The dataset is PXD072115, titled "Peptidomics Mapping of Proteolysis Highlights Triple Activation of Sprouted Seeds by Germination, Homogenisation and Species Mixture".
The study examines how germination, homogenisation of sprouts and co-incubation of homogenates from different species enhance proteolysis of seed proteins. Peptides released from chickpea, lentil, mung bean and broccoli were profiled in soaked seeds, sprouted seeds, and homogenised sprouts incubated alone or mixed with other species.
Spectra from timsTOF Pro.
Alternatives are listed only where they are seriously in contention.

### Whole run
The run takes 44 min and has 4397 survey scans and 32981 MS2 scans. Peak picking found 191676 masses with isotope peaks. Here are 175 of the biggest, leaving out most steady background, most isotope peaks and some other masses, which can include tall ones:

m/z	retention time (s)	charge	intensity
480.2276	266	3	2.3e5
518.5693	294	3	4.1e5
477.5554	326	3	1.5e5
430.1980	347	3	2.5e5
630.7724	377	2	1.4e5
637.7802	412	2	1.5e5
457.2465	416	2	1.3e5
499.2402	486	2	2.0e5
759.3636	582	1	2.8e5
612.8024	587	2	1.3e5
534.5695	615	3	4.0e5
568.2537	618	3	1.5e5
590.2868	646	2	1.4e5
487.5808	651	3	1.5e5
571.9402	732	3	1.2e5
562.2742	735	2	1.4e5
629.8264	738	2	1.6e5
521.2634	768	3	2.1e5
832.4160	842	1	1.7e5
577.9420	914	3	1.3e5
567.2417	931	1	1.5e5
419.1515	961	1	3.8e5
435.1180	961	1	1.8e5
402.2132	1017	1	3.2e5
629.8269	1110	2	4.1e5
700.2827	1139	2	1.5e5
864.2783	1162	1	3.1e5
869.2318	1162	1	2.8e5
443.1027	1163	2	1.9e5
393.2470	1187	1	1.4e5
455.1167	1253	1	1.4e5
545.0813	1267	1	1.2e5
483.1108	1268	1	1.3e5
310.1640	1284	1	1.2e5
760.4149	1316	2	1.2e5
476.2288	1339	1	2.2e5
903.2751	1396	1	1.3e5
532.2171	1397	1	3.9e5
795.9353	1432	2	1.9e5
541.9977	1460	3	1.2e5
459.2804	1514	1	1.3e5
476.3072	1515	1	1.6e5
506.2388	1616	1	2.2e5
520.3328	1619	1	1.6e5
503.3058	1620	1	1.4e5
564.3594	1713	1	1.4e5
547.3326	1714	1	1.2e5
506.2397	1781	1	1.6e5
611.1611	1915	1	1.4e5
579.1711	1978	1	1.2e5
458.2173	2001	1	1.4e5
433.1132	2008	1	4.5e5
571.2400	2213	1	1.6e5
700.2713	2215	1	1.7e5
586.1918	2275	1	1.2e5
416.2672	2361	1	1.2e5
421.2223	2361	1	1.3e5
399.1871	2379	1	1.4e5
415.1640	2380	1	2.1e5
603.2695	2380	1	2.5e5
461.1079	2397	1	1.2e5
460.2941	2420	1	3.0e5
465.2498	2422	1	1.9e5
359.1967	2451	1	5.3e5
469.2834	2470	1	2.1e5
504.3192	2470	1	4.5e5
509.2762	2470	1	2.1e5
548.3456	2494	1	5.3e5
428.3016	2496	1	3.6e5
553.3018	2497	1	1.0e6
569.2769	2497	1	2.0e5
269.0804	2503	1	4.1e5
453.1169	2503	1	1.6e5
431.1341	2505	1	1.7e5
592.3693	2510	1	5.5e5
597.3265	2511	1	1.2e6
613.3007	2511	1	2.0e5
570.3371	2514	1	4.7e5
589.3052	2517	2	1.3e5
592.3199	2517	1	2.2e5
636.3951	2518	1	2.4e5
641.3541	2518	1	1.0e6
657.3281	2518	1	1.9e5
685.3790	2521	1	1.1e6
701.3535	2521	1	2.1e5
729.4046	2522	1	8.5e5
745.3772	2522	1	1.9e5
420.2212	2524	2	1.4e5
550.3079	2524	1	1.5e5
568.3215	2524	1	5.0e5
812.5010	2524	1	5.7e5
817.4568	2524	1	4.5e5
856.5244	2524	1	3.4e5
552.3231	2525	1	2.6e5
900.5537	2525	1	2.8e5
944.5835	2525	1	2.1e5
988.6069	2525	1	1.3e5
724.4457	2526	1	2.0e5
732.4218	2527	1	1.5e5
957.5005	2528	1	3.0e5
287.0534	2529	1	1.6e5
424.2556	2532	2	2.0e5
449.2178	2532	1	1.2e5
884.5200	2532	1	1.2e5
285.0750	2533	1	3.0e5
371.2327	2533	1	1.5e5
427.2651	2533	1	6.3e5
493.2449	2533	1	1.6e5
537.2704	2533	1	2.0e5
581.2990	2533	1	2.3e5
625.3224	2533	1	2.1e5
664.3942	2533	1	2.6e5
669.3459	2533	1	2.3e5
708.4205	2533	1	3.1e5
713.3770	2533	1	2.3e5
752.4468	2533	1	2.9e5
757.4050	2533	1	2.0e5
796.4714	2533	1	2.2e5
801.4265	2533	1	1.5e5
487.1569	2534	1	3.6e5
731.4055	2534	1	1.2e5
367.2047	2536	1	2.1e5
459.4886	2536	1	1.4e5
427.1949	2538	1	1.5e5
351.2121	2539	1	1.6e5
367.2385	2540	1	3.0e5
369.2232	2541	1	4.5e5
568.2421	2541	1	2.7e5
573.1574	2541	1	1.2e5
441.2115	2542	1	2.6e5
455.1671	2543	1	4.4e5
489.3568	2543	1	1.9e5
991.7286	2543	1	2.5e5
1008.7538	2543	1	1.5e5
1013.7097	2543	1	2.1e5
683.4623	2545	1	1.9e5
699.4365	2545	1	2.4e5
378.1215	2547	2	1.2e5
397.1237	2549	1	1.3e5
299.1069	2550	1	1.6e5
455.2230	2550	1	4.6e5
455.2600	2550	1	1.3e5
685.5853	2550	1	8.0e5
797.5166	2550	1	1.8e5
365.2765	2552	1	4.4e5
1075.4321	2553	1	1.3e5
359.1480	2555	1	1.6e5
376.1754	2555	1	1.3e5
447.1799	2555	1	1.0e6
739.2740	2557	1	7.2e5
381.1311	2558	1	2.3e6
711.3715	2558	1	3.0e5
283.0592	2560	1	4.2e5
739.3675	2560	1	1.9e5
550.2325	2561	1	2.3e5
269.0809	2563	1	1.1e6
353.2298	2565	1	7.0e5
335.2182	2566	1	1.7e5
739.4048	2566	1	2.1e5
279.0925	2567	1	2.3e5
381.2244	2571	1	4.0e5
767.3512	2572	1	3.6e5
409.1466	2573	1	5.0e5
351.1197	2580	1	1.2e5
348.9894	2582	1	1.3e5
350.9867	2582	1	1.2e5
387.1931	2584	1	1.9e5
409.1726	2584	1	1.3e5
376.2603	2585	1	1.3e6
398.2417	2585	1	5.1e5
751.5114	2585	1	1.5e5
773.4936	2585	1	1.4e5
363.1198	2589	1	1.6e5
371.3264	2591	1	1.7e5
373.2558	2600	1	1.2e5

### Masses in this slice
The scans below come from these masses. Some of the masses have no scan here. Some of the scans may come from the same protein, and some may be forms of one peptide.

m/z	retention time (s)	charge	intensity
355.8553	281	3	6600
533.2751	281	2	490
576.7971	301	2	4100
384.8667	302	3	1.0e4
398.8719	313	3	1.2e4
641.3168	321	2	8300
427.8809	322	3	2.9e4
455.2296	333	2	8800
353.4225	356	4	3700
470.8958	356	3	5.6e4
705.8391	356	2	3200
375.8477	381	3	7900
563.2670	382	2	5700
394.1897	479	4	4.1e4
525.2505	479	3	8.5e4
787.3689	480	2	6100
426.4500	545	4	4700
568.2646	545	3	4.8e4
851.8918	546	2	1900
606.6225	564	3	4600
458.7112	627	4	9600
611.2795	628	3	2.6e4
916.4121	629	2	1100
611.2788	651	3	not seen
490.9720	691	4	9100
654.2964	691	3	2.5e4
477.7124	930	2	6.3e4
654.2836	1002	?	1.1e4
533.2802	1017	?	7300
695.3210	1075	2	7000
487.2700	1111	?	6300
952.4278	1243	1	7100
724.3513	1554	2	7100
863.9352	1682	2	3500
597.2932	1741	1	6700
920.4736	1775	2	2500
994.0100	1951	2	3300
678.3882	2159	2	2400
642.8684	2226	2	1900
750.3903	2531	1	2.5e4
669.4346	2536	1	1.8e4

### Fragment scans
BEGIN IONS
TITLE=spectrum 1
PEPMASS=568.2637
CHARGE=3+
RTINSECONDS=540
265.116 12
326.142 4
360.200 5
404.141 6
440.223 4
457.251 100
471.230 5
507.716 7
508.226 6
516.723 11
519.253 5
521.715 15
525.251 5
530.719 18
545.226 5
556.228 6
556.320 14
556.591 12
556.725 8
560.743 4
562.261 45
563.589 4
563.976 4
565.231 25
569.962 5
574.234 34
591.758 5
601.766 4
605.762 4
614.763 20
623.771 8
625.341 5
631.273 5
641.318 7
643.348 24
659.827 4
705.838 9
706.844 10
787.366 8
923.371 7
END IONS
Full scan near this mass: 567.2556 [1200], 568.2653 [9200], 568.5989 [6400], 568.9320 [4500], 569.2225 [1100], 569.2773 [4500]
Peak annotations: a2 at 265.116 | y3 at 360.200 | b3-H2O at 404.141 | y4-NH3 at 440.223 | y4 at 457.251 | b8-H2O^2+ at 521.715 | y13^3+ at 525.251 | b8^2+ at 530.719 | y5 at 556.320 | p-H2O^3+ at 562.261 | b9-H2O^2+ at 565.231 | b9^2+ at 574.234 | b10-H2O^2+ at 614.763 | b10^2+ at 623.771 | y6-H2O at 625.341 | y11^2+ at 641.318 | y6 at 643.348 | y12^2+ at 705.838 | y13^2+ at 787.366 | b7 at 923.371
Proposed peptide: EYEERSEHSVPGQR (prob. 99%)

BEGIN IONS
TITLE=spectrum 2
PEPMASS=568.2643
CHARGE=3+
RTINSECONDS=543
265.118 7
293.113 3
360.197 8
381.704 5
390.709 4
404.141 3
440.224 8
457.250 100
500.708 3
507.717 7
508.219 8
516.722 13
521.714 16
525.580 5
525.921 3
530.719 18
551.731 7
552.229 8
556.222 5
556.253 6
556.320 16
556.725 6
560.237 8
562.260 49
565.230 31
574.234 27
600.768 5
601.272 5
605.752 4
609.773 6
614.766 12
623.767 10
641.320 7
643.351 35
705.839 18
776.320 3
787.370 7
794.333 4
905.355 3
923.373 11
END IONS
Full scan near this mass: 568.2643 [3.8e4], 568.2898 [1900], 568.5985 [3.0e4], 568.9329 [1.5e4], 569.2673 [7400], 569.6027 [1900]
The same precursor as scan 1 and at about the same time. The peaks in common include that scan's b10^2+, y3, y4, y5, y6, y11^2+, y12^2+ and y13^2+.
Peak annotations: a2 at 265.118 | b2 at 293.113 | y3 at 360.197 | y7-H2O^2+ at 381.704 | y7^2+ at 390.709 | b3-H2O at 404.141 | y4-NH3 at 440.224 | y4 at 457.250 | b8-H2O^2+ at 521.714 | b8^2+ at 530.719 | y5 at 556.320 | p-H2O^3+ at 562.260 | b9-H2O^2+ at 565.230 | b9^2+ at 574.234 | b10-H2O^2+ at 614.766 | b10^2+ at 623.767 | y11^2+ at 641.320 | y6 at 643.351 | y12^2+ at 705.839 | b6-H2O at 776.320 | y13^2+ at 787.370 | b6 at 794.333 | b7-H2O at 905.355 | b7 at 923.373
Proposed peptide: EYEERSEHSVPGQR (prob. 99%)

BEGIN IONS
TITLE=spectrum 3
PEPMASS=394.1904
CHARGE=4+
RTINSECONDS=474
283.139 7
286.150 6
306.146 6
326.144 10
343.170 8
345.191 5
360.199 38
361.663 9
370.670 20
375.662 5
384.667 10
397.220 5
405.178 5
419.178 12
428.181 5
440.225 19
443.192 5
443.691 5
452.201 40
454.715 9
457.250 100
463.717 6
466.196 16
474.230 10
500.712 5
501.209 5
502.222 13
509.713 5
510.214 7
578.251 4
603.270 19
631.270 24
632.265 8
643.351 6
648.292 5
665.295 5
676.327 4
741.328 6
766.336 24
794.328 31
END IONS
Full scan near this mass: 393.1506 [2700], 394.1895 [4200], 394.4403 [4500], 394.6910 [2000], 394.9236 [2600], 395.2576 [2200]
Compared with scan 1, the neutral mass is about 129.04 Da lighter. Recurring here: scan 1's y3, y4 and y6. Moved by the same mass, divided by the ion's charge: scan 1's b7 to 794.328 (b6 here), b8^2+ to 466.196 (b7^2+ here), b9^2+ to 509.713 (b8^2+ here).
Peak annotations: internal-PGQ at 283.139 | y2-NH3 at 286.150 | y3-NH3 at 343.170 | y3 at 360.199 | y4-NH3 at 440.225 | y4 at 457.250 | b7^2+ at 466.196 | b8-H2O^2+ at 500.712 | b8-H2O^2+ isotope at 501.209 | internal-EERS at 502.222 | b8^2+ at 509.713 | b4 at 578.251 | y6 at 643.351 | b5 at 665.295 | a6 at 766.336 | b6 at 794.328
Proposed peptide: YEERSEHSVPGQR (prob. 99%)

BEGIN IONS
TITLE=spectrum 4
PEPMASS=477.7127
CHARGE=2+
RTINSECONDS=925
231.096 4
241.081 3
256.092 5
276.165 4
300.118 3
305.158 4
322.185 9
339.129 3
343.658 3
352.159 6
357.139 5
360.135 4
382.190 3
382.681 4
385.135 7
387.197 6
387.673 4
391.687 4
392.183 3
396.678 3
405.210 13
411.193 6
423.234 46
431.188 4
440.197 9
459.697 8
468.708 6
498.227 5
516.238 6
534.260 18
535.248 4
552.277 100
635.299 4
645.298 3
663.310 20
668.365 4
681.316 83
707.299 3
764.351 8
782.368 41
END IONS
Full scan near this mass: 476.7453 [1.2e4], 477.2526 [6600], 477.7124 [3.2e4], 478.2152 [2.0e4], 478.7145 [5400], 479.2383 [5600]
Peak annotations: internal-TE at 231.096 | b3-H2O at 256.092 | y2-NH3 at 305.158 | y2 at 322.185 | y6-H2O^2+ at 382.681 | b4-H2O at 385.135 | internal-ETR at 387.197 | y6^2+ at 391.687 | y3 at 423.234 | y7-H2O^2+ at 440.197 | p-H2O^2+ at 468.708 | internal-EETR at 516.238 | y4-H2O at 534.260 | y4-NH3 at 535.248 | y4 at 552.277 | y5-H2O at 663.310 | y5 at 681.316 | y6-H2O at 764.351 | y6 at 782.368
Proposed peptide: GDTEETRF (prob. 99%)

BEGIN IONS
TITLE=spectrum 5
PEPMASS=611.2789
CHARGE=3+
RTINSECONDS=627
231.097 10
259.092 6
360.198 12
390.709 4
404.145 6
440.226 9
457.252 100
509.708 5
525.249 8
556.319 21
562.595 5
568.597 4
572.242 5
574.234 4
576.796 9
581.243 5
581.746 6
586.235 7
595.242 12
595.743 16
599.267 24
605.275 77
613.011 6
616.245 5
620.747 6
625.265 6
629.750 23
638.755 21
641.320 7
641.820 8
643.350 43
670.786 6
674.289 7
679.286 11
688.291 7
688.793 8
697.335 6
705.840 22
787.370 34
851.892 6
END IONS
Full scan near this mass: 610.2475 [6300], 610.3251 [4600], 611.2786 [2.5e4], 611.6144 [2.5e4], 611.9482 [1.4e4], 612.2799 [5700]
Relative to scan 2, the neutral mass is about 129.04 Da heavier. Recurring here: scan 2's y3, y4, y5, y6, y7^2+, y11^2+, y12^2+ and y13^2+. Moved by the same mass, divided by the ion's charge: that scan's b8^2+ to 595.242 (b9^2+ here), b9^2+ to 638.755 (b10^2+ here), b10^2+ to 688.291 (b11^2+ here).
Peak annotations: a2 at 231.097 | b2 at 259.092 | y3 at 360.198 | y7^2+ at 390.709 | b3-H2O at 404.145 | y4-NH3 at 440.226 | y4 at 457.252 | y13^3+ at 525.249 | y5 at 556.319 | y10^2+ at 576.796 | b9-H2O^2+ at 586.235 | b9^2+ at 595.242 | b9^2+ isotope at 595.743 | p-H2O^3+ at 605.275 | b10-H2O^2+ at 629.750 | b10^2+ at 638.755 | y11^2+ at 641.320 | y11^2+ isotope at 641.820 | y6 at 643.350 | b11-H2O^2+ at 679.286 | b11^2+ at 688.291 | b11^2+ isotope at 688.793 | y12^2+ at 705.840 | y13^2+ at 787.370 | y14^2+ at 851.892
Proposed peptide: EEYEERSEHSVPGQR (prob. 99%)

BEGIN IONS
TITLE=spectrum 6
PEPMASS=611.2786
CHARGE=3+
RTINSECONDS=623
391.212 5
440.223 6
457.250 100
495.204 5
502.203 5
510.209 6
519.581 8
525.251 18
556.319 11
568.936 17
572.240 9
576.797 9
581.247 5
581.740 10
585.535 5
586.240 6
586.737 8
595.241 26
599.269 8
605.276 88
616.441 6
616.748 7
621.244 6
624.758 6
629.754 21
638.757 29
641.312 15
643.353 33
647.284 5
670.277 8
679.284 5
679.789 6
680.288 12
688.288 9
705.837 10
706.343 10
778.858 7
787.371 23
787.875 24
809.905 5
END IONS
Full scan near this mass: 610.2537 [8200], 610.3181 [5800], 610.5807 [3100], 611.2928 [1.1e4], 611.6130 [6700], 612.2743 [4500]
Same precursor as scan 5 and at about the same time. Recurring here: scan 5's y4, y5, y6, y10^2+, y11^2+, y12^2+, y13^2+ and y13^3+.
Peak annotations: y4-NH3 at 440.223 | y4 at 457.250 | y13^3+ at 525.251 | y5 at 556.319 | y10^2+ at 576.797 | b9-H2O^2+ at 586.240 | b9-H2O^2+ isotope at 586.737 | b9^2+ at 595.241 | p-H2O^3+ at 605.276 | b10-H2O^2+ at 629.754 | b10^2+ at 638.757 | y11^2+ at 641.312 | y6 at 643.353 | b11-H2O^2+ at 679.284 | b11-H2O^2+ isotope at 679.789 | b11^2+ at 688.288 | y12^2+ at 705.837 | y12^2+ isotope at 706.343 | y13-NH3^2+ at 778.858 | y13^2+ at 787.371 | y13^2+ isotope at 787.875
Proposed peptide: EEYEERSEHSVPGQR (prob. 99%)

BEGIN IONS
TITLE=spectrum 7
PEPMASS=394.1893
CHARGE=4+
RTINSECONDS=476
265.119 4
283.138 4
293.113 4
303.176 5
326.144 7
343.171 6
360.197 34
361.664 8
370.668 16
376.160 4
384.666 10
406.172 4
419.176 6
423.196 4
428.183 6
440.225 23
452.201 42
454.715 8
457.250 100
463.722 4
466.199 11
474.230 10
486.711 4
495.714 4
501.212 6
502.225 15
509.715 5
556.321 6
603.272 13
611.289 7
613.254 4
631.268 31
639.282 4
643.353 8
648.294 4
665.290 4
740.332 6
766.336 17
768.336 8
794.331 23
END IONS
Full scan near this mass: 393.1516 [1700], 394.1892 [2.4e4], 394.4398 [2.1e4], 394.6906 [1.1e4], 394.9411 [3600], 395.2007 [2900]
The same precursor as scan 3 and at about the same time. Recurring here: that scan's b5, b6, b7^2+, b8^2+, y3, y4 and y6.
Peak annotations: a2 at 265.119 | internal-PGQ at 283.138 | b2 at 293.113 | y2 at 303.176 | y3-NH3 at 343.171 | y3 at 360.197 | y4-NH3 at 440.225 | y4 at 457.250 | b7^2+ at 466.199 | internal-EERS at 502.225 | b8^2+ at 509.715 | y5 at 556.321 | y6 at 643.353 | b5 at 665.290 | a6 at 766.336 | b6 at 794.331
Proposed peptide: YEERSEHSVPGQR (prob. 99%)

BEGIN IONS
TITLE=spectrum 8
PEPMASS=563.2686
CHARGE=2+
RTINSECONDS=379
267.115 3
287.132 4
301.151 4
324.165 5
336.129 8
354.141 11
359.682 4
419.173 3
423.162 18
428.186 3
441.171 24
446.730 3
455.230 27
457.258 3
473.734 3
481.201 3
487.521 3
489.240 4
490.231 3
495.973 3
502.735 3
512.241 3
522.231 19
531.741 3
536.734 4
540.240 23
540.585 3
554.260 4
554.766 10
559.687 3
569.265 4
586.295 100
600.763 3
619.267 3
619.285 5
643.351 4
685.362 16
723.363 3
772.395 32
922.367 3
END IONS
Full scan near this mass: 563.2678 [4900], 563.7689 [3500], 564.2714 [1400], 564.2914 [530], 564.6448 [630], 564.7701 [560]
Peak annotations: y2-NH3 at 287.132 | internal-HSV at 324.165 | b3-H2O at 336.129 | b3 at 354.141 | b4-H2O at 423.162 | b4 at 441.171 | y8^2+ at 455.230 | y4 at 489.240 | b5-H2O at 522.231 | b5 at 540.240 | p-H2O^2+ at 554.260 | y5-NH3 at 569.265 | y5 at 586.295 | b6-H2O at 619.285 | y6 at 685.362 | y7 at 772.395
Proposed peptide: SEHSVPGQRE (prob. 99%)

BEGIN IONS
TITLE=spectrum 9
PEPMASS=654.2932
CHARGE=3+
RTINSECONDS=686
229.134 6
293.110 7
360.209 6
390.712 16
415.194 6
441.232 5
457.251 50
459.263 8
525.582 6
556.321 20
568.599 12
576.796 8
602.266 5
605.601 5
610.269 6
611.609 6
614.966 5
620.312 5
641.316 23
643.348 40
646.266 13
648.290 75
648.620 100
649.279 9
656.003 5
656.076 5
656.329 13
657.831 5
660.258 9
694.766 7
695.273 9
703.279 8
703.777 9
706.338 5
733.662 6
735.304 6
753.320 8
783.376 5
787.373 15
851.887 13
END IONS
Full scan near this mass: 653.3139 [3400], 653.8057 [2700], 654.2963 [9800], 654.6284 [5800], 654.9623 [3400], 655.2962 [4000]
Compared with scan 5, this peptide measures about 129.04 Da heavier. Recurring here: that scan's y4, y5, y6, y7^2+, y10^2+, y11^2+, y13^2+ and y14^2+. Shifted by that mass, divided by the ion's charge: that scan's b10^2+ to 703.279 (b11^2+ here).
Peak annotations: y4^2+ at 229.134 | internal-EY at 293.110 | y7^2+ at 390.712 | internal-EER at 415.194 | y4 at 457.251 | y5 at 556.321 | y10^2+ at 576.796 | y11^2+ at 641.316 | y6 at 643.348 | p-H2O^3+ at 648.290 | p-NH3^3+ at 648.620 | b11-NH3^2+ at 694.766 | b11-NH3^2+ isotope at 695.273 | b11^2+ at 703.279 | b11^2+ isotope at 703.777 | y13^2+ at 787.373 | y14^2+ at 851.887
Proposed peptide: EEEYEERSEHSVPGQR (prob. 99%)

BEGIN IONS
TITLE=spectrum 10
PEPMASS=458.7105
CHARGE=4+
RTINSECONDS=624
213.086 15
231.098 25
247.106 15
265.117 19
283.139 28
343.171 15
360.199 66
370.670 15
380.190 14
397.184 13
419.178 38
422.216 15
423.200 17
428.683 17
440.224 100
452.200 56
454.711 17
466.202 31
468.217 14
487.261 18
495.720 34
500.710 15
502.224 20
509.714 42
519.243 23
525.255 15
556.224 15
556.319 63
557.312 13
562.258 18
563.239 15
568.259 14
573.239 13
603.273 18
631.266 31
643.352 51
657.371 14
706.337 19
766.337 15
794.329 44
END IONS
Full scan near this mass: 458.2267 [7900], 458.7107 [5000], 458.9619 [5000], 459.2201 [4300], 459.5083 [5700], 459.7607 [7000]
Same neutral mass as scan 6, in a different charge state and at about the same time. The peaks in common include that scan's y5, y6 and y13^3+.
Peak annotations: a2 at 231.098 | internal-PGQ at 283.139 | y3-NH3 at 343.171 | y3 at 360.199 | y4-NH3 at 440.224 | internal-EERS at 502.224 | y13^3+ at 525.255 | y5 at 556.319 | y14^3+ at 568.259 | y6 at 643.352
Proposed peptide: EEYEERSEHSVPGQR (prob. 90%)

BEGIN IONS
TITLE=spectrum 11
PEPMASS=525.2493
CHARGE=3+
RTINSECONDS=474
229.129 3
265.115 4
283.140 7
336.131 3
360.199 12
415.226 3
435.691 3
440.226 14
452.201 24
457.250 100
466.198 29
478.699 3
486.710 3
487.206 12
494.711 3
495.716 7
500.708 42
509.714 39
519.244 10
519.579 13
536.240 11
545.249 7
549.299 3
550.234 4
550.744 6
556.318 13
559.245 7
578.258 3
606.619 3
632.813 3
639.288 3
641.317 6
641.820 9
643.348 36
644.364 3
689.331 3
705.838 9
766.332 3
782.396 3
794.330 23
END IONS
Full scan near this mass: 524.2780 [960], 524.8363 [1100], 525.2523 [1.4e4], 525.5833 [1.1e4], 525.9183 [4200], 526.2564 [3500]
Same neutral mass as scan 7, at another charge and at about the same time. Shared peaks include that scan's b6, b7^2+, b8^2+, y3, y4, y5 and y6.
Peak annotations: y4^2+ at 229.129 | a2 at 265.115 | internal-PGQ at 283.140 | y3 at 360.199 | y4-NH3 at 440.226 | y4 at 457.250 | b7^2+ at 466.198 | b8-H2O^2+ at 500.708 | b8^2+ at 509.714 | p-H2O^3+ at 519.244 | p-NH3^3+ at 519.579 | y5 at 556.318 | b9^2+ at 559.245 | b4 at 578.258 | y11^2+ at 641.317 | y11^2+ isotope at 641.820 | y6 at 643.348 | y12^2+ at 705.838 | a6 at 766.332 | b6 at 794.330
Proposed peptide: YEERSEHSVPGQR (prob. 99%)

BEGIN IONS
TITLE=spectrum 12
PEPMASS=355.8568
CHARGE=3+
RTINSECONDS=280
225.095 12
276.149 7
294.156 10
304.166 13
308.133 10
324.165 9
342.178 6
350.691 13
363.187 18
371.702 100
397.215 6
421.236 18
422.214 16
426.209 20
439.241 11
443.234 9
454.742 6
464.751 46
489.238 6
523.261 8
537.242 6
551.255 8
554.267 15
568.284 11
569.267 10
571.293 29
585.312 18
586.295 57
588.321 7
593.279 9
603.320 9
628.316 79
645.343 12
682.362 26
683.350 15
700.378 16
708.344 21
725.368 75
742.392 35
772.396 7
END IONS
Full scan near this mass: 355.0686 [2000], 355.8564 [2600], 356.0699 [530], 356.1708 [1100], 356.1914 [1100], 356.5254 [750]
Peak annotations: b2 at 225.095 | y2 at 304.166 | b3 at 324.165 | y6-NH3^2+ at 363.187 | y6^2+ at 371.702 | y7^2+ at 421.236 | internal-PGQR at 439.241 | y3-NH3 at 443.234 | y8^2+ at 464.751 | internal-PGQRE at 568.284 | y4-NH3 at 571.293 | y4 at 588.321 | y5-NH3 at 628.316 | y5 at 645.343 | y6-NH3 at 725.368 | y6 at 742.392
Proposed peptide: HSVPGQRER (prob. 99%)

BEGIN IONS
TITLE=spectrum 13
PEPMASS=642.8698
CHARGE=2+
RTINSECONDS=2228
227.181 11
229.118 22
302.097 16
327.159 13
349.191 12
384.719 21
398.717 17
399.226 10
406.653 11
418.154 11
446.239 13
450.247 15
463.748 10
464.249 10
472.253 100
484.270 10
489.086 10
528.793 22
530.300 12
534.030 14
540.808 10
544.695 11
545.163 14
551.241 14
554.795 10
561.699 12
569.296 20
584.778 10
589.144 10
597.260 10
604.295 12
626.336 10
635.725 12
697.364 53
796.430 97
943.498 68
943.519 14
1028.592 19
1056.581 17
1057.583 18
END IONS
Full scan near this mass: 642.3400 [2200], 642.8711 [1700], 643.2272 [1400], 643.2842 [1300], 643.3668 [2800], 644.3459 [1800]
Peak annotations: b7^2+ at 349.191 | b8^2+ at 398.717 | b9-NH3^2+ at 463.748 | b9-NH3^2+ isotope at 464.249 | b9^2+ at 472.253 | b10^2+ at 528.793 | b7 at 697.364 | b8 at 796.430 | b9 at 943.498 | a10 at 1028.592 | b10 at 1056.581 | y10 at 1057.583
Proposed peptide: ARLSPGDVFIIP (prob. 90%)

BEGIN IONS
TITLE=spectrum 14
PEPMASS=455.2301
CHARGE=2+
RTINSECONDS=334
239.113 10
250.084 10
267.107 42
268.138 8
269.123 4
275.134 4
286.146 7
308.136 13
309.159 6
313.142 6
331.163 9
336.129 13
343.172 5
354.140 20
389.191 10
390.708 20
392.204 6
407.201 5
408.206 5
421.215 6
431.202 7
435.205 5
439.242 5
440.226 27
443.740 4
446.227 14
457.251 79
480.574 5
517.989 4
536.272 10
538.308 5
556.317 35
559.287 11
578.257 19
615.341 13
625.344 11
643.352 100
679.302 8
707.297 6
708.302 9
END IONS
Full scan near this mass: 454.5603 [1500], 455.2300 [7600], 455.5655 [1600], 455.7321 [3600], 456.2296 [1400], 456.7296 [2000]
Compared with scan 11, the neutral mass is about 664.28 Da lighter. Shared peaks include scan 11's y4, y5 and y6.
Peak annotations: a2 at 239.113 | b2 at 267.107 | b3-H2O at 336.129 | y3-NH3 at 343.172 | b3 at 354.140 | y7^2+ at 390.708 | internal-HSVP at 421.215 | y4-H2O at 439.242 | y4-NH3 at 440.226 | p-H2O^2+ at 446.227 | y4 at 457.251 | y5 at 556.317 | y6-H2O at 625.344 | y6 at 643.352
Proposed peptide: EHSVPGQR (prob. 99%)

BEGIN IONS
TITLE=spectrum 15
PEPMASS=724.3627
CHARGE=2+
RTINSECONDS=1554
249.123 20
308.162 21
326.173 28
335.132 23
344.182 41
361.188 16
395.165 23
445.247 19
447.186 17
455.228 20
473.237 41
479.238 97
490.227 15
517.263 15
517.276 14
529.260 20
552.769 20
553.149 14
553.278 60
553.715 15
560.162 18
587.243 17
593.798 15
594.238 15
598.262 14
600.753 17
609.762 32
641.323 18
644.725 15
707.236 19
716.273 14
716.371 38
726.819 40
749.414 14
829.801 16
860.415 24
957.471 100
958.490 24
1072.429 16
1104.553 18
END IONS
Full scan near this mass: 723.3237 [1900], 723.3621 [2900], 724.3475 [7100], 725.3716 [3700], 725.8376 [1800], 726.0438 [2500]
Peak annotations: internal-TF at 249.123 | b3-H2O at 326.173 | b3 at 344.182 | b4-H2O at 473.237 | y9^2+ at 479.238 | y4 at 517.276 | y10^2+ at 552.769 | y6 at 716.371 | y8 at 860.415 | y9 at 957.471 | y10 at 1104.553
Proposed peptide: ELTFPGSAQEVNR (prob. 90%)

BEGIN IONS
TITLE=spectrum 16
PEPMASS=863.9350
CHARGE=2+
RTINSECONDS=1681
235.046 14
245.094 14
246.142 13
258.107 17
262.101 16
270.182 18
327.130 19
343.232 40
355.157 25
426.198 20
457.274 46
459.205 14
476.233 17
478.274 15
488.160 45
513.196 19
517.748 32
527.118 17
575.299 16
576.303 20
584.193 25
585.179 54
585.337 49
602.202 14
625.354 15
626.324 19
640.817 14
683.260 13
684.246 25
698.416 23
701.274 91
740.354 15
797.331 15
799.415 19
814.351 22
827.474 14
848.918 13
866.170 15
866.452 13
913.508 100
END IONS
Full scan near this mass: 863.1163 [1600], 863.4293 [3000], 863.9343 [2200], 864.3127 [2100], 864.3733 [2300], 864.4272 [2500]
Peak annotations: b3 at 258.107 | y3 at 343.232 | y4 at 457.274 | b5 at 488.160 | b6-H2O at 584.193 | b6-NH3 at 585.179 | y5 at 585.337 | b6 at 602.202 | b7-H2O at 683.260 | b7-NH3 at 684.246 | y6 at 698.416 | b7 at 701.274 | b8-NH3 at 797.331 | b8 at 814.351 | y8 at 913.508
Proposed peptide: AGEDDNVISQIQNPVK (prob. 99%)

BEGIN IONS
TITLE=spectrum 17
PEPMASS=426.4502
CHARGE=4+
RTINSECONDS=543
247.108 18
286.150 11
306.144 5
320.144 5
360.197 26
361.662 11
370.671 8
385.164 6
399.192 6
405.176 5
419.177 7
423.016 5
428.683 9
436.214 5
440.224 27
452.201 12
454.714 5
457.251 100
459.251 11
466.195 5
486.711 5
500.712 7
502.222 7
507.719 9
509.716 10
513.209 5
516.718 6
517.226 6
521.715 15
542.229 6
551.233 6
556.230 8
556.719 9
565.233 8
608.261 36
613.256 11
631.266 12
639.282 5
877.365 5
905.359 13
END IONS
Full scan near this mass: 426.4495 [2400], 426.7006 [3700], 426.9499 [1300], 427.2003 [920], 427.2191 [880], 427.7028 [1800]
Peak annotations: y2-NH3 at 286.150 | y3 at 360.197 | y4-NH3 at 440.224 | y4 at 457.251 | internal-EERS at 502.222 | b8-H2O^2+ at 521.715 | b9-H2O^2+ at 565.233 | b7-H2O at 905.359
Proposed peptide: EYEERSEHSVPGQR (prob. 60%)

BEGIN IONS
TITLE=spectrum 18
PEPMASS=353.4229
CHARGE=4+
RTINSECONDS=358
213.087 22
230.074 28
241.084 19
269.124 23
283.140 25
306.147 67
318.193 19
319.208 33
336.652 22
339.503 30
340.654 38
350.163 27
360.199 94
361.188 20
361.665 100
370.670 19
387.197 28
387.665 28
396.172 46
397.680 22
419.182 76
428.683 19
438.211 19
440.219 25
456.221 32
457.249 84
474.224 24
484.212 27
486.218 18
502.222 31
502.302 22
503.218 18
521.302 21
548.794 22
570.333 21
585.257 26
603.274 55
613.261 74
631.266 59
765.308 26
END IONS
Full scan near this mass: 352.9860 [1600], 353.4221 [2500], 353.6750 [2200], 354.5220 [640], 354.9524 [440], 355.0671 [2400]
Against scan 11, this peptide measures about 163.06 Da lighter. The peaks in common include scan 11's y3 and y4. Shifted by that mass: scan 11's b6 to 631.266 (b5 here).
Peak annotations: b2-H2O at 241.084 | internal-PGQ at 283.140 | y3 at 360.199 | a3 at 387.197 | b7-H2O^2+ at 419.182 | y4-NH3 at 440.219 | y4 at 457.249 | b4-H2O at 484.212 | b4 at 502.222 | a5 at 603.274 | b5-H2O at 613.261 | b5 at 631.266
Proposed peptide: EERSEHSVPGQR (prob. 90%)

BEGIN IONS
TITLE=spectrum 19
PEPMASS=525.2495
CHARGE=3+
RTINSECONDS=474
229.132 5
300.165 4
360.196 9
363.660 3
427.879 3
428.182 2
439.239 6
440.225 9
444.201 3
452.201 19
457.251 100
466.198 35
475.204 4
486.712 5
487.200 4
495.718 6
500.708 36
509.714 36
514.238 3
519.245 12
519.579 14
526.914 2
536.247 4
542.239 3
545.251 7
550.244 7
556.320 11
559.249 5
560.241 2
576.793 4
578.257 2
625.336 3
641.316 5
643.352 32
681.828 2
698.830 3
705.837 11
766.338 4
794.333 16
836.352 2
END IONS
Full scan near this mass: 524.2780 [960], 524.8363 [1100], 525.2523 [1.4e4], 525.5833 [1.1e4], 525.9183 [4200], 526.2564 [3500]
Same precursor as scan 11 and at about the same time. Shared peaks include that scan's b9^2+, y3, y4, y4^2+, y5, y6, y11^2+ and y12^2+.
Peak annotations: y4^2+ at 229.132 | y3 at 360.196 | y11^3+ at 427.879 | y4-H2O at 439.239 | y4-NH3 at 440.225 | y4 at 457.251 | b7^2+ at 466.198 | b8-H2O^2+ at 500.708 | b8^2+ at 509.714 | p-H2O^3+ at 519.245 | p-NH3^3+ at 519.579 | b9-H2O^2+ at 550.244 | y5 at 556.320 | b9^2+ at 559.249 | b4-H2O at 560.241 | y10^2+ at 576.793 | b4 at 578.257 | y6-H2O at 625.336 | y11^2+ at 641.316 | y6 at 643.352 | y12^2+ at 705.837 | a6 at 766.338 | b6 at 794.333
Proposed peptide: YEERSEHSVPGQR (prob. 99%)

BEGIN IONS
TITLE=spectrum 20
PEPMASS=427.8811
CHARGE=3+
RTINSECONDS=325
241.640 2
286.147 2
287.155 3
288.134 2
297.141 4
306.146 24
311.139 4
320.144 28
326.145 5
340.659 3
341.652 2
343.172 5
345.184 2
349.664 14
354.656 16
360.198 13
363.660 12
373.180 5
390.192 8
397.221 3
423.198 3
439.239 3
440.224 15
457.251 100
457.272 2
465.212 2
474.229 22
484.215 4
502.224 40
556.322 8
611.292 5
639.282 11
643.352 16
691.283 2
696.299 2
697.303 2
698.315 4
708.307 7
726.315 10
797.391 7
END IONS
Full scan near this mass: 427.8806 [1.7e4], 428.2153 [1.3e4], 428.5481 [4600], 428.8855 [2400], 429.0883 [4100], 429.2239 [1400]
Relative to scan 18, the neutral mass is about 129.04 Da lighter. The peaks in common include that scan's y3 and y4. Shifted by that mass: that scan's b4 to 373.180 (b3 here), b5 to 502.224 (b4 here).
Peak annotations: b2 at 286.147 | b5-H2O^2+ at 311.139 | b5^2+ at 320.144 | y3-NH3 at 343.172 | a3 at 345.184 | b6-H2O^2+ at 354.656 | y3 at 360.198 | b6^2+ at 363.660 | b3 at 373.180 | y4-H2O at 439.239 | y4-NH3 at 440.224 | y4 at 457.251 | a4 at 474.229 | b4-H2O at 484.215 | b4 at 502.224 | y5 at 556.322 | a5 at 611.292 | b5 at 639.282 | y6 at 643.352 | a6 at 698.315 | b6-H2O at 708.307 | b6 at 726.315
Proposed peptide: ERSEHSVPGQR (prob. 99%)

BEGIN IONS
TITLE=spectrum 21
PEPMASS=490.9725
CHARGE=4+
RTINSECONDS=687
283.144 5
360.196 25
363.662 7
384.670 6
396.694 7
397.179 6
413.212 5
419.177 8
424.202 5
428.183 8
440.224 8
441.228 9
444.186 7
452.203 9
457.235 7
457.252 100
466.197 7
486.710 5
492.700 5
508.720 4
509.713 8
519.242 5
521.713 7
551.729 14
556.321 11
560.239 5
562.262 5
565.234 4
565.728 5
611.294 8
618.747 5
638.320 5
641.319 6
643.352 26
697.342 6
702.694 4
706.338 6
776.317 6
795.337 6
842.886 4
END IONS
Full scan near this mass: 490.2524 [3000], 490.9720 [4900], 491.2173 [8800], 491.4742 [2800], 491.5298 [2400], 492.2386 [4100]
The same neutral mass as scan 9, at another charge and at about the same time. Recurring here: scan 9's y4, y5, y6 and y11^2+.
Peak annotations: y3 at 360.196 | y4-NH3 at 440.224 | y4 at 457.252 | p-NH3^4+ at 486.710 | y5 at 556.321 | y11^2+ at 641.319 | y6 at 643.352 | y14-H2O^2+ at 842.886
Proposed peptide: EEEYEERSEHSVPGQR (prob. 90%)

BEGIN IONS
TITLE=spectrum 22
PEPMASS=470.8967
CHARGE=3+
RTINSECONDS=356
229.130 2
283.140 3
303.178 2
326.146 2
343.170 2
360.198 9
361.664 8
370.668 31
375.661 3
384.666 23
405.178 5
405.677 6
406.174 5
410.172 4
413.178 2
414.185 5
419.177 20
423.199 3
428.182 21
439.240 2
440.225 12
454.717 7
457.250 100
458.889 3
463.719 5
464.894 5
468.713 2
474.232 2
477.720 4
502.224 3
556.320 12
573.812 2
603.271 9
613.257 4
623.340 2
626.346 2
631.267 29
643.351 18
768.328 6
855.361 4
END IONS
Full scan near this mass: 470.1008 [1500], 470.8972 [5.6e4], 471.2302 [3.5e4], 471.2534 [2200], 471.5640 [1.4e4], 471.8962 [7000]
The same neutral mass as scan 18, at another charge and at about the same time. Recurring here: that scan's b4, b5, y3 and y4.
Peak annotations: y4^2+ at 229.130 | internal-PGQ at 283.140 | y2 at 303.178 | y3-NH3 at 343.170 | y3 at 360.198 | b6-H2O^2+ at 375.661 | b6^2+ at 384.666 | b7-H2O^2+ at 419.177 | b7^2+ at 428.182 | y4-H2O at 439.240 | y4-NH3 at 440.225 | y4 at 457.250 | p-H2O^3+ at 464.894 | b8-H2O^2+ at 468.713 | a4 at 474.232 | b8^2+ at 477.720 | b4 at 502.224 | y5 at 556.320 | a5 at 603.271 | b5-H2O at 613.257 | b5 at 631.267 | y6 at 643.351 | b6 at 768.328 | b7 at 855.361
Proposed peptide: EERSEHSVPGQR (prob. 99%)

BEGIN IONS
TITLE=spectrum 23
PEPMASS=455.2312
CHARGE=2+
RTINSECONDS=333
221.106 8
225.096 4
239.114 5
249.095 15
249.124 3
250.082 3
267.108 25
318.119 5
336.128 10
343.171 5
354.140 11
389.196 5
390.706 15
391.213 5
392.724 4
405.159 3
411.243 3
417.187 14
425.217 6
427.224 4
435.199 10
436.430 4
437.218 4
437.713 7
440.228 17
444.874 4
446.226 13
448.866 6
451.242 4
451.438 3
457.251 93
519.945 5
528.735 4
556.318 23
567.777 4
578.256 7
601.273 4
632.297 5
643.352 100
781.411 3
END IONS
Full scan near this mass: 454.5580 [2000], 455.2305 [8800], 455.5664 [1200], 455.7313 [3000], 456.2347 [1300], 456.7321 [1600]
The same precursor as scan 14 and at about the same time. Shared peaks include scan 14's b2, b3, y4, y5, y6 and y7^2+.
Peak annotations: internal-HS at 225.096 | a2 at 239.114 | b2-H2O at 249.095 | b2 at 267.108 | b3-H2O at 336.128 | y3-NH3 at 343.171 | b3 at 354.140 | y7^2+ at 390.706 | b4-H2O at 435.199 | y4-NH3 at 440.228 | p-H2O^2+ at 446.226 | y4 at 457.251 | y5 at 556.318 | y6 at 643.352
Proposed peptide: EHSVPGQR (prob. 99%)

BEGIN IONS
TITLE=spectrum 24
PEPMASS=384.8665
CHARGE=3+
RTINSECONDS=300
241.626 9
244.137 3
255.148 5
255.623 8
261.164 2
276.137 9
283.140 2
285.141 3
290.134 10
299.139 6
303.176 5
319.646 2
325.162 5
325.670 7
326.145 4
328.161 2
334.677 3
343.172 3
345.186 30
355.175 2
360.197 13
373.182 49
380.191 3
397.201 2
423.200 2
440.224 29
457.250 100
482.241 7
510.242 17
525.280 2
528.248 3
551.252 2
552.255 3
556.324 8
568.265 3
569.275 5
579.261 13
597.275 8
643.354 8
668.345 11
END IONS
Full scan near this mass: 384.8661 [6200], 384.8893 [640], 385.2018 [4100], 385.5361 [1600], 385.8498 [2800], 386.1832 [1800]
Relative to scan 20, this peptide measures about 129.04 Da lighter. Recurring here: scan 20's y3, y4, y5 and y6. Shifted by that mass, divided by the ion's charge: that scan's b3 to 244.137 (b2 here), b4 to 373.182 (b3 here), b5 to 510.242 (b4 here), b5^2+ to 255.623 (b4^2+ here), b6 to 597.275 (b5 here).
Peak annotations: b2 at 244.137 | b4^2+ at 255.623 | internal-PGQ at 283.140 | b5-H2O^2+ at 290.134 | b5^2+ at 299.139 | y2 at 303.176 | y3-NH3 at 343.172 | a3 at 345.186 | b3-H2O at 355.175 | y3 at 360.197 | b3 at 373.182 | b7^2+ at 397.201 | y4-NH3 at 440.224 | y4 at 457.250 | b4 at 510.242 | y5 at 556.324 | a5 at 569.275 | b5-H2O at 579.261 | b5 at 597.275 | y6 at 643.354
Proposed peptide: RSEHSVPGQR (prob. 99%)

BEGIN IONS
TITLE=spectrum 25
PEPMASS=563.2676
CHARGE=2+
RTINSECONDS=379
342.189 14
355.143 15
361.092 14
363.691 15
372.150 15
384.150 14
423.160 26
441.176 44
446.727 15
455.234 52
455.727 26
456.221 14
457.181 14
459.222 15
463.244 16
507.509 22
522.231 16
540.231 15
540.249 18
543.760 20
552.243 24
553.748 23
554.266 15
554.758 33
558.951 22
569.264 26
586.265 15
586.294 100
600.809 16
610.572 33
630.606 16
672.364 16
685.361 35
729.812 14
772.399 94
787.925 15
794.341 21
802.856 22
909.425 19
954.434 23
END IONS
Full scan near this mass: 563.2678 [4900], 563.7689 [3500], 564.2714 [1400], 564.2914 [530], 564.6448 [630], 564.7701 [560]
Same precursor as scan 8 and at about the same time. Recurring here: that scan's b4, b5, y5, y6, y7 and y8^2+.
Peak annotations: internal-GQR at 342.189 | b4-H2O at 423.160 | b4 at 441.176 | y8-NH3^2+ at 446.727 | y8^2+ at 455.234 | b5-H2O at 522.231 | b5 at 540.249 | p-H2O^2+ at 554.266 | p-NH3^2+ at 554.758 | y5-NH3 at 569.264 | y5 at 586.294 | y6 at 685.361 | y7 at 772.399
Proposed peptide: SEHSVPGQRE (prob. 90%)

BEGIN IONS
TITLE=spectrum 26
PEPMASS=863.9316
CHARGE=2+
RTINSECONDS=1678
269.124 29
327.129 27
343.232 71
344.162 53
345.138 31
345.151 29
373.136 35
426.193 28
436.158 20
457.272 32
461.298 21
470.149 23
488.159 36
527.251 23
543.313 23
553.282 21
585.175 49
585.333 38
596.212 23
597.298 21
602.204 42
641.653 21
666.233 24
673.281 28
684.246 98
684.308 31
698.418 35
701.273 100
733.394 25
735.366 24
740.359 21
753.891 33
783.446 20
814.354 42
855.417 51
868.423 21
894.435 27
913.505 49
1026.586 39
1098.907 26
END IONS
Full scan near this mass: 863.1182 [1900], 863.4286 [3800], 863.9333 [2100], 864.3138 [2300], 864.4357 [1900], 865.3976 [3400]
Same precursor as scan 16 and at about the same time. The peaks in common include scan 16's b6, b7, b8, y3, y4, y5, y6 and y8.
Peak annotations: y3 at 343.232 | a4 at 345.138 | b4 at 373.136 | y4 at 457.272 | b5-H2O at 470.149 | b5 at 488.159 | b6-NH3 at 585.175 | y5 at 585.333 | b6 at 602.204 | b7-NH3 at 684.246 | y6 at 698.418 | b7 at 701.273 | b8 at 814.354 | p-NH3^2+ at 855.417 | y8 at 913.505 | y9 at 1026.586
Proposed peptide: AGEDDNVISQIQNPVK (prob. 99%)

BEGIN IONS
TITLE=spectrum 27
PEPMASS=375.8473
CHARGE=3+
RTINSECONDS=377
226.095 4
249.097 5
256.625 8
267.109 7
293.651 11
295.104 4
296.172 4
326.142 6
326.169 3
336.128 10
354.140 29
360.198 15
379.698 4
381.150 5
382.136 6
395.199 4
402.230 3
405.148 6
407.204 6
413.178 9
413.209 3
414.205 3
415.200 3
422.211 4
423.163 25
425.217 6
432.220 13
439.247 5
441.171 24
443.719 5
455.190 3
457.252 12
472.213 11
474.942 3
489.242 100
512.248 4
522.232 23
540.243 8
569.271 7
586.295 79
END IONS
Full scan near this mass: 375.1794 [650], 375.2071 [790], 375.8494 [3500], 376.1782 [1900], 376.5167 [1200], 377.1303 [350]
Same neutral mass as scan 25, at another charge and at about the same time. The peaks in common include that scan's b4, b5 and y5.
Peak annotations: internal-EH-H2O at 249.097 | internal-EH at 267.109 | y5^2+ at 293.651 | a3 at 326.142 | b3-H2O at 336.128 | b3 at 354.140 | a4 at 413.178 | b4-H2O at 423.163 | y3 at 432.220 | b4 at 441.171 | y4-NH3 at 472.213 | y4 at 489.242 | a5 at 512.248 | b5-H2O at 522.232 | b5 at 540.243 | y5-NH3 at 569.271 | y5 at 586.295
Proposed peptide: SEHSVPGQRE (prob. 99%)

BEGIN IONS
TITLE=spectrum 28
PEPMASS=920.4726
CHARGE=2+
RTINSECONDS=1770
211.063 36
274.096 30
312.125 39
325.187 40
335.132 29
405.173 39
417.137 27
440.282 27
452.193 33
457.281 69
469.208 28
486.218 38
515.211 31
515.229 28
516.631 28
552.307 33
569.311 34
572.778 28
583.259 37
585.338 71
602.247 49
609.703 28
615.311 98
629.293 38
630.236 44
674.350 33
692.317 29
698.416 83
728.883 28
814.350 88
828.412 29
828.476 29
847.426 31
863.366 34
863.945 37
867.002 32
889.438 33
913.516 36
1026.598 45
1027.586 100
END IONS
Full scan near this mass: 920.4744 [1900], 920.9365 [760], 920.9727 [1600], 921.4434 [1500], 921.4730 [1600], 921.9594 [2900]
Compared with scan 16, the neutral mass is about 113.08 Da heavier. Shared peaks include that scan's y4, y5, y6 and y8. Shifted by that mass: that scan's b7 to 814.350 (b8 here).
Peak annotations: y4 at 457.281 | b5 at 486.218 | y5 at 585.338 | y6 at 698.416 | b8 at 814.350 | y15^2+ at 828.412 | y16^2+ at 863.945 | y8 at 913.516 | y9 at 1026.598
Proposed peptide: LAGEDDNVISQIQNPVK (prob. 99%)

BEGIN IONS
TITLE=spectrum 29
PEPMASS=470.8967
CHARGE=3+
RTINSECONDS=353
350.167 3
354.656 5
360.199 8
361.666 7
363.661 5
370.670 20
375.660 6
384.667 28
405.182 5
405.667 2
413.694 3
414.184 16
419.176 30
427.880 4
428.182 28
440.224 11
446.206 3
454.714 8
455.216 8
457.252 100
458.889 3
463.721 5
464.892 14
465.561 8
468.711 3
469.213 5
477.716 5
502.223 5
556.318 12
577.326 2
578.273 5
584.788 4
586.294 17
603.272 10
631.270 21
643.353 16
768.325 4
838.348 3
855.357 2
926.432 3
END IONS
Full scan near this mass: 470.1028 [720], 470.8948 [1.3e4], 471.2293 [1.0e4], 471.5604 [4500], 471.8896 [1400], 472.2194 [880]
Same precursor as scan 22 and at about the same time. The peaks in common include that scan's b6^2+, b7, b7^2+, b8^2+, y3, y4, y5 and y6.
Peak annotations: y3 at 360.199 | b6-H2O^2+ at 375.660 | b6^2+ at 384.667 | b7-H2O^2+ at 419.176 | y11^3+ at 427.880 | b7^2+ at 428.182 | y4-NH3 at 440.224 | y4 at 457.252 | p-H2O^3+ at 464.892 | b8-H2O^2+ at 468.711 | b8^2+ at 477.716 | b4 at 502.223 | y5 at 556.318 | a5 at 603.272 | b5 at 631.270 | y6 at 643.353 | b6 at 768.325 | b7 at 855.357
Proposed peptide: EERSEHSVPGQR (prob. 99%)

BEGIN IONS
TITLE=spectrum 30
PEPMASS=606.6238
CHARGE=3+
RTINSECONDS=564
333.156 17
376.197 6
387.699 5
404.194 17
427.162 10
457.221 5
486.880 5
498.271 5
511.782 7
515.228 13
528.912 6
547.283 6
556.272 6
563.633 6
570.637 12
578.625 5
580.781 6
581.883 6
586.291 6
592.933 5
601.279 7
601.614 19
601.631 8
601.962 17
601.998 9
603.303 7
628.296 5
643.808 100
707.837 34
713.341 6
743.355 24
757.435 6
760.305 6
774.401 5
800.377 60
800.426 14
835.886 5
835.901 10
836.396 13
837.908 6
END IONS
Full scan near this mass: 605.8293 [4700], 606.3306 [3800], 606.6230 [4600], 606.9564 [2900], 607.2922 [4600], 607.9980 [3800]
Peak annotations: b3 at 333.156 | a4 at 376.197 | b4 at 404.194 | b5-NH3 at 515.228 | y10^2+ at 643.808 | y11^2+ at 707.837 | y12^2+ at 743.355 | y6-NH3 at 760.305 | y13^2+ at 800.377 | y14^2+ at 835.901 | y14^2+ isotope at 836.396
Proposed peptide: FANAQPQQREEESQR (prob. 90%)

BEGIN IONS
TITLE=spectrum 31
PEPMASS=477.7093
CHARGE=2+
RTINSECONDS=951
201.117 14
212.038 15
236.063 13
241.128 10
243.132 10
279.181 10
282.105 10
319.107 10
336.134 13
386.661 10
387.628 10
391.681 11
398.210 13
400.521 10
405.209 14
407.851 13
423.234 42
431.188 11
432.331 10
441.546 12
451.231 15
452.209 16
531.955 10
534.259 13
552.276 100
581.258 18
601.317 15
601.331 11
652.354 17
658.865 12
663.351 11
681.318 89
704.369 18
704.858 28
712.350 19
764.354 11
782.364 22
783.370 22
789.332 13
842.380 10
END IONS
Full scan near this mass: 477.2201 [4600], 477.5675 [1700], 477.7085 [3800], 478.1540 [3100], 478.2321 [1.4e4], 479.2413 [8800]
Same precursor as scan 4 and at about the same time. The peaks in common include scan 4's y3, y4, y5, y6 and y6^2+.
Peak annotations: b7-NH3^2+ at 386.661 | y6^2+ at 391.681 | y3 at 423.234 | y4 at 552.276 | y5 at 681.318 | y6-H2O at 764.354 | y6 at 782.364 | y6 isotope at 783.370 | b7 at 789.332
Proposed peptide: GDTEETRF (prob. 99%)

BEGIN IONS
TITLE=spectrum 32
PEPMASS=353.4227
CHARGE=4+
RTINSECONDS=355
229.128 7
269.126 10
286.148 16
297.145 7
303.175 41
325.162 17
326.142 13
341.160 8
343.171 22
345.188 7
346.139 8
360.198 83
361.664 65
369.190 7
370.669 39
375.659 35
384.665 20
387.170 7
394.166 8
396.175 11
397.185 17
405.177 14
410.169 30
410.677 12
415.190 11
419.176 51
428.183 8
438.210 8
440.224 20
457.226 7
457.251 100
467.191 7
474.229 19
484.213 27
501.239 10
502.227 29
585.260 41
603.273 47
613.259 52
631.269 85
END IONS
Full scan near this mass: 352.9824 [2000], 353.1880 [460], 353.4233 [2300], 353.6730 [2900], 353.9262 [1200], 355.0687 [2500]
The same precursor as scan 18 and at about the same time. Shared peaks include that scan's b4, b5, y3 and y4.
Peak annotations: y4^2+ at 229.128 | y2-NH3 at 286.148 | y2 at 303.175 | y3-NH3 at 343.171 | y3 at 360.198 | b6-H2O^2+ at 375.659 | b6^2+ at 384.665 | b3-H2O at 397.185 | b3 at 415.190 | b7-H2O^2+ at 419.176 | b7^2+ at 428.183 | y4-NH3 at 440.224 | y4 at 457.251 | a4 at 474.229 | b4-H2O at 484.213 | b4 at 502.227 | a5 at 603.273 | b5-H2O at 613.259 | b5 at 631.269
Proposed peptide: EERSEHSVPGQR (prob. 99%)

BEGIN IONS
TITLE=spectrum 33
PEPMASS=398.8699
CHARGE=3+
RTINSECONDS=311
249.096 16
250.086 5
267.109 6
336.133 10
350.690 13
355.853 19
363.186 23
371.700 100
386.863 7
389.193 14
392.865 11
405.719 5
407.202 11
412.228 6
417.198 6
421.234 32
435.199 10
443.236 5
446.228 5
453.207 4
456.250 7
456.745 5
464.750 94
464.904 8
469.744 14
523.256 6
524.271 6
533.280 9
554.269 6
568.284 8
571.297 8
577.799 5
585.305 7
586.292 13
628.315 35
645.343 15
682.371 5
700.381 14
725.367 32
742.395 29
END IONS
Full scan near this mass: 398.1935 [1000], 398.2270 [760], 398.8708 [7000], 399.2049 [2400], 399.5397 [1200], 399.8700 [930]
Compared with scan 12, the neutral mass is about 129.04 Da heavier. The peaks in common include scan 12's y5, y6, y6^2+, y7^2+ and y8^2+. Moved by the same mass: that scan's b3 to 453.207 (b4 here).
Peak annotations: b2-H2O at 249.096 | b2 at 267.109 | b3-H2O at 336.133 | y9^3+ at 355.853 | y6-NH3^2+ at 363.186 | y6^2+ at 371.700 | p-H2O^3+ at 392.865 | y7-H2O^2+ at 412.228 | y7^2+ at 421.234 | b4-H2O at 435.199 | y3-NH3 at 443.236 | b8^2+ at 446.228 | b4 at 453.207 | y8^2+ at 464.750 | y9-H2O^2+ at 524.271 | y9^2+ at 533.280 | internal-PGQRE at 568.284 | y4-NH3 at 571.297 | y5-NH3 at 628.315 | y5 at 645.343 | y6-NH3 at 725.367 | y6 at 742.395
Proposed peptide: EHSVPGQRER (prob. 99%)

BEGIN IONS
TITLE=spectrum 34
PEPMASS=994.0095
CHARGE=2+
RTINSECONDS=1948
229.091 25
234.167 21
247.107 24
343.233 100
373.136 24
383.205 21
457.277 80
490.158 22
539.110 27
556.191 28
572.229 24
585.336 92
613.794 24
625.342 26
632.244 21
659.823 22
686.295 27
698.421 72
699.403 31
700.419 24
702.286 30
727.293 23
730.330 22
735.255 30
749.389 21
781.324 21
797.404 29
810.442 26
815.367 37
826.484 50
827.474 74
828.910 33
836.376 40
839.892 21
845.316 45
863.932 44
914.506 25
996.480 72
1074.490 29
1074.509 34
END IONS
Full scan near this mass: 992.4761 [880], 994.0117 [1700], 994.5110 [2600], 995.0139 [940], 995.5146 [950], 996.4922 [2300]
Compared with scan 28, the neutral mass is about 147.07 Da heavier. Shared peaks include that scan's y4, y5, y6 and y16^2+.
Peak annotations: y3 at 343.233 | internal-AGED at 373.136 | y4 at 457.277 | y5 at 585.336 | y6 at 698.421 | y7 at 826.484 | y16^2+ at 863.932 | b10 at 1074.509
Proposed peptide: FLAGEDDNVISQIQNPVK (prob. 90%)

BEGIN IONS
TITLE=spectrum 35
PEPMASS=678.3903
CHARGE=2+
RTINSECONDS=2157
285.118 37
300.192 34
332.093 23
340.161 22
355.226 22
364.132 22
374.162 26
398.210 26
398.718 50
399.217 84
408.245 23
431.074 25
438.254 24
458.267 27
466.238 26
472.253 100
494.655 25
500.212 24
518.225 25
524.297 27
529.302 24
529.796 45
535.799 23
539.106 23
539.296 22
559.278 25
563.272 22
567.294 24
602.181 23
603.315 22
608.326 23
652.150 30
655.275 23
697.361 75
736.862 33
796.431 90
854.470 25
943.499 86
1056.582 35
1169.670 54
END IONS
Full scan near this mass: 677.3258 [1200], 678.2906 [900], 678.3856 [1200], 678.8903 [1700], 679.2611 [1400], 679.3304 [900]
Against scan 13, the neutral mass is about 71.04 Da heavier. The peaks in common include that scan's b7, b8, b8^2+, b9, b9^2+ and b10.
Peak annotations: y3 at 300.192 | b8^2+ at 398.718 | b9^2+ at 472.253 | b7 at 697.361 | b8 at 796.431 | b9 at 943.499 | b10 at 1056.582 | b11 at 1169.670
Proposed peptide: ARLSPGDVFIIPA (prob. 90%)

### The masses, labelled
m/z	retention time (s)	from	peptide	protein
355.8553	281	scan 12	HSVPGQRER	Vicilin-like (A0A1S2Y087)
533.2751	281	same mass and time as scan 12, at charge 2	HSVPGQRER	Vicilin-like (A0A1S2Y087)
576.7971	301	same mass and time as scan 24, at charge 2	RSEHSVPGQR	Vicilin-like (A0A1S2Y087)
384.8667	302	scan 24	RSEHSVPGQR	Vicilin-like (A0A1S2Y087)
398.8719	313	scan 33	EHSVPGQRER	Vicilin-like (A0A1S2Y087)
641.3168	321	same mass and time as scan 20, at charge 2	ERSEHSVPGQR	Vicilin-like (A0A1S2Y087)
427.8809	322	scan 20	ERSEHSVPGQR	Vicilin-like (A0A1S2Y087)
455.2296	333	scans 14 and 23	EHSVPGQR	Vicilin-like (A0A1S2Y087)
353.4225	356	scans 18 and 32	EERSEHSVPGQR	Vicilin-like (A0A1S2Y087)
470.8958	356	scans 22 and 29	EERSEHSVPGQR	Vicilin-like (A0A1S2Y087)
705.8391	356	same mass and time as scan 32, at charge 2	EERSEHSVPGQR	Vicilin-like (A0A1S2Y087)
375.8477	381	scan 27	SEHSVPGQRE	Vicilin-like (A0A1S2Y087)
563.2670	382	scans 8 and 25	SEHSVPGQRE	Vicilin-like (A0A1S2Y087)
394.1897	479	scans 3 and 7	YEERSEHSVPGQR	Vicilin-like (A0A1S2Y087)
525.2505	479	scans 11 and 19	YEERSEHSVPGQR	Vicilin-like (A0A1S2Y087)
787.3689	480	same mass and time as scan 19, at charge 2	YEERSEHSVPGQR	Vicilin-like (A0A1S2Y087)
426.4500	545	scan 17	EYEERSEHSVPGQR (uncertain)	Vicilin-like (A0A1S2Y087), if the peptide is right
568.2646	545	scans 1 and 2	EYEERSEHSVPGQR	Vicilin-like (A0A1S2Y087)
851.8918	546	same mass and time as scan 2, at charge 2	EYEERSEHSVPGQR	Vicilin-like (A0A1S2Y087)
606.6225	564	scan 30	FANAQPQQREEESQR	Vicilin-like (A0A1S2Y087)
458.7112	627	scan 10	EEYEERSEHSVPGQR	Vicilin-like (A0A1S2Y087)
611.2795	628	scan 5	EEYEERSEHSVPGQR	Vicilin-like (A0A1S2Y087)
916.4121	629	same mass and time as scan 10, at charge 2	EEYEERSEHSVPGQR	Vicilin-like (A0A1S2Y087)
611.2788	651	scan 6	EEYEERSEHSVPGQR	Vicilin-like (A0A1S2Y087)
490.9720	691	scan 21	EEEYEERSEHSVPGQR	Vicilin-like (A0A1S2Y087)
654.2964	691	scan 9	EEEYEERSEHSVPGQR	Vicilin-like (A0A1S2Y087)
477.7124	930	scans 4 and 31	GDTEETRF	Vicilin-like (A0A1S2Y087)
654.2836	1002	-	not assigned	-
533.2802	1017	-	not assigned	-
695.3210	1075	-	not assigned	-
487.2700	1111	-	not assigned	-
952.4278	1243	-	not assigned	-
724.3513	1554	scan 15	ELTFPGSAQEVNR	Vicilin-like (A0A1S2Y087)
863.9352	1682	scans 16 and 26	AGEDDNVISQIQNPVK	Vicilin-like (A0A1S2Y087)
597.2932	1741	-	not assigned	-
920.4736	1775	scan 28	LAGEDDNVISQIQNPVK	Vicilin-like (A0A1S2Y087)
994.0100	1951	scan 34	FLAGEDDNVISQIQNPVK	Vicilin-like (A0A1S2Y087)
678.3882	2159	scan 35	ARLSPGDVFIIPA	Vicilin-like (A0A1S2Y087)
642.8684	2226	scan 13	ARLSPGDVFIIP	Vicilin-like (A0A1S2Y087)
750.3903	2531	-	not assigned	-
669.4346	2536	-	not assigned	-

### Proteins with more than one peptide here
- Scans 1, 2, 3, 4, 5, 6, 7, 8, 9, 10, 11, 12, 13, 14, 15, 16, 18, 19, 20, 21, 22, 23, 24, 25, 26, 27, 28, 29, 30, 31, 32, 33, 34 and 35: 19 peptides of Vicilin-like (LOC101510695, A0A1S2Y087). These scans cover residues 58-75, 129-136, 486-498, 526-556 and 566-580 of its 593 residues. Scan 17 may belong here too.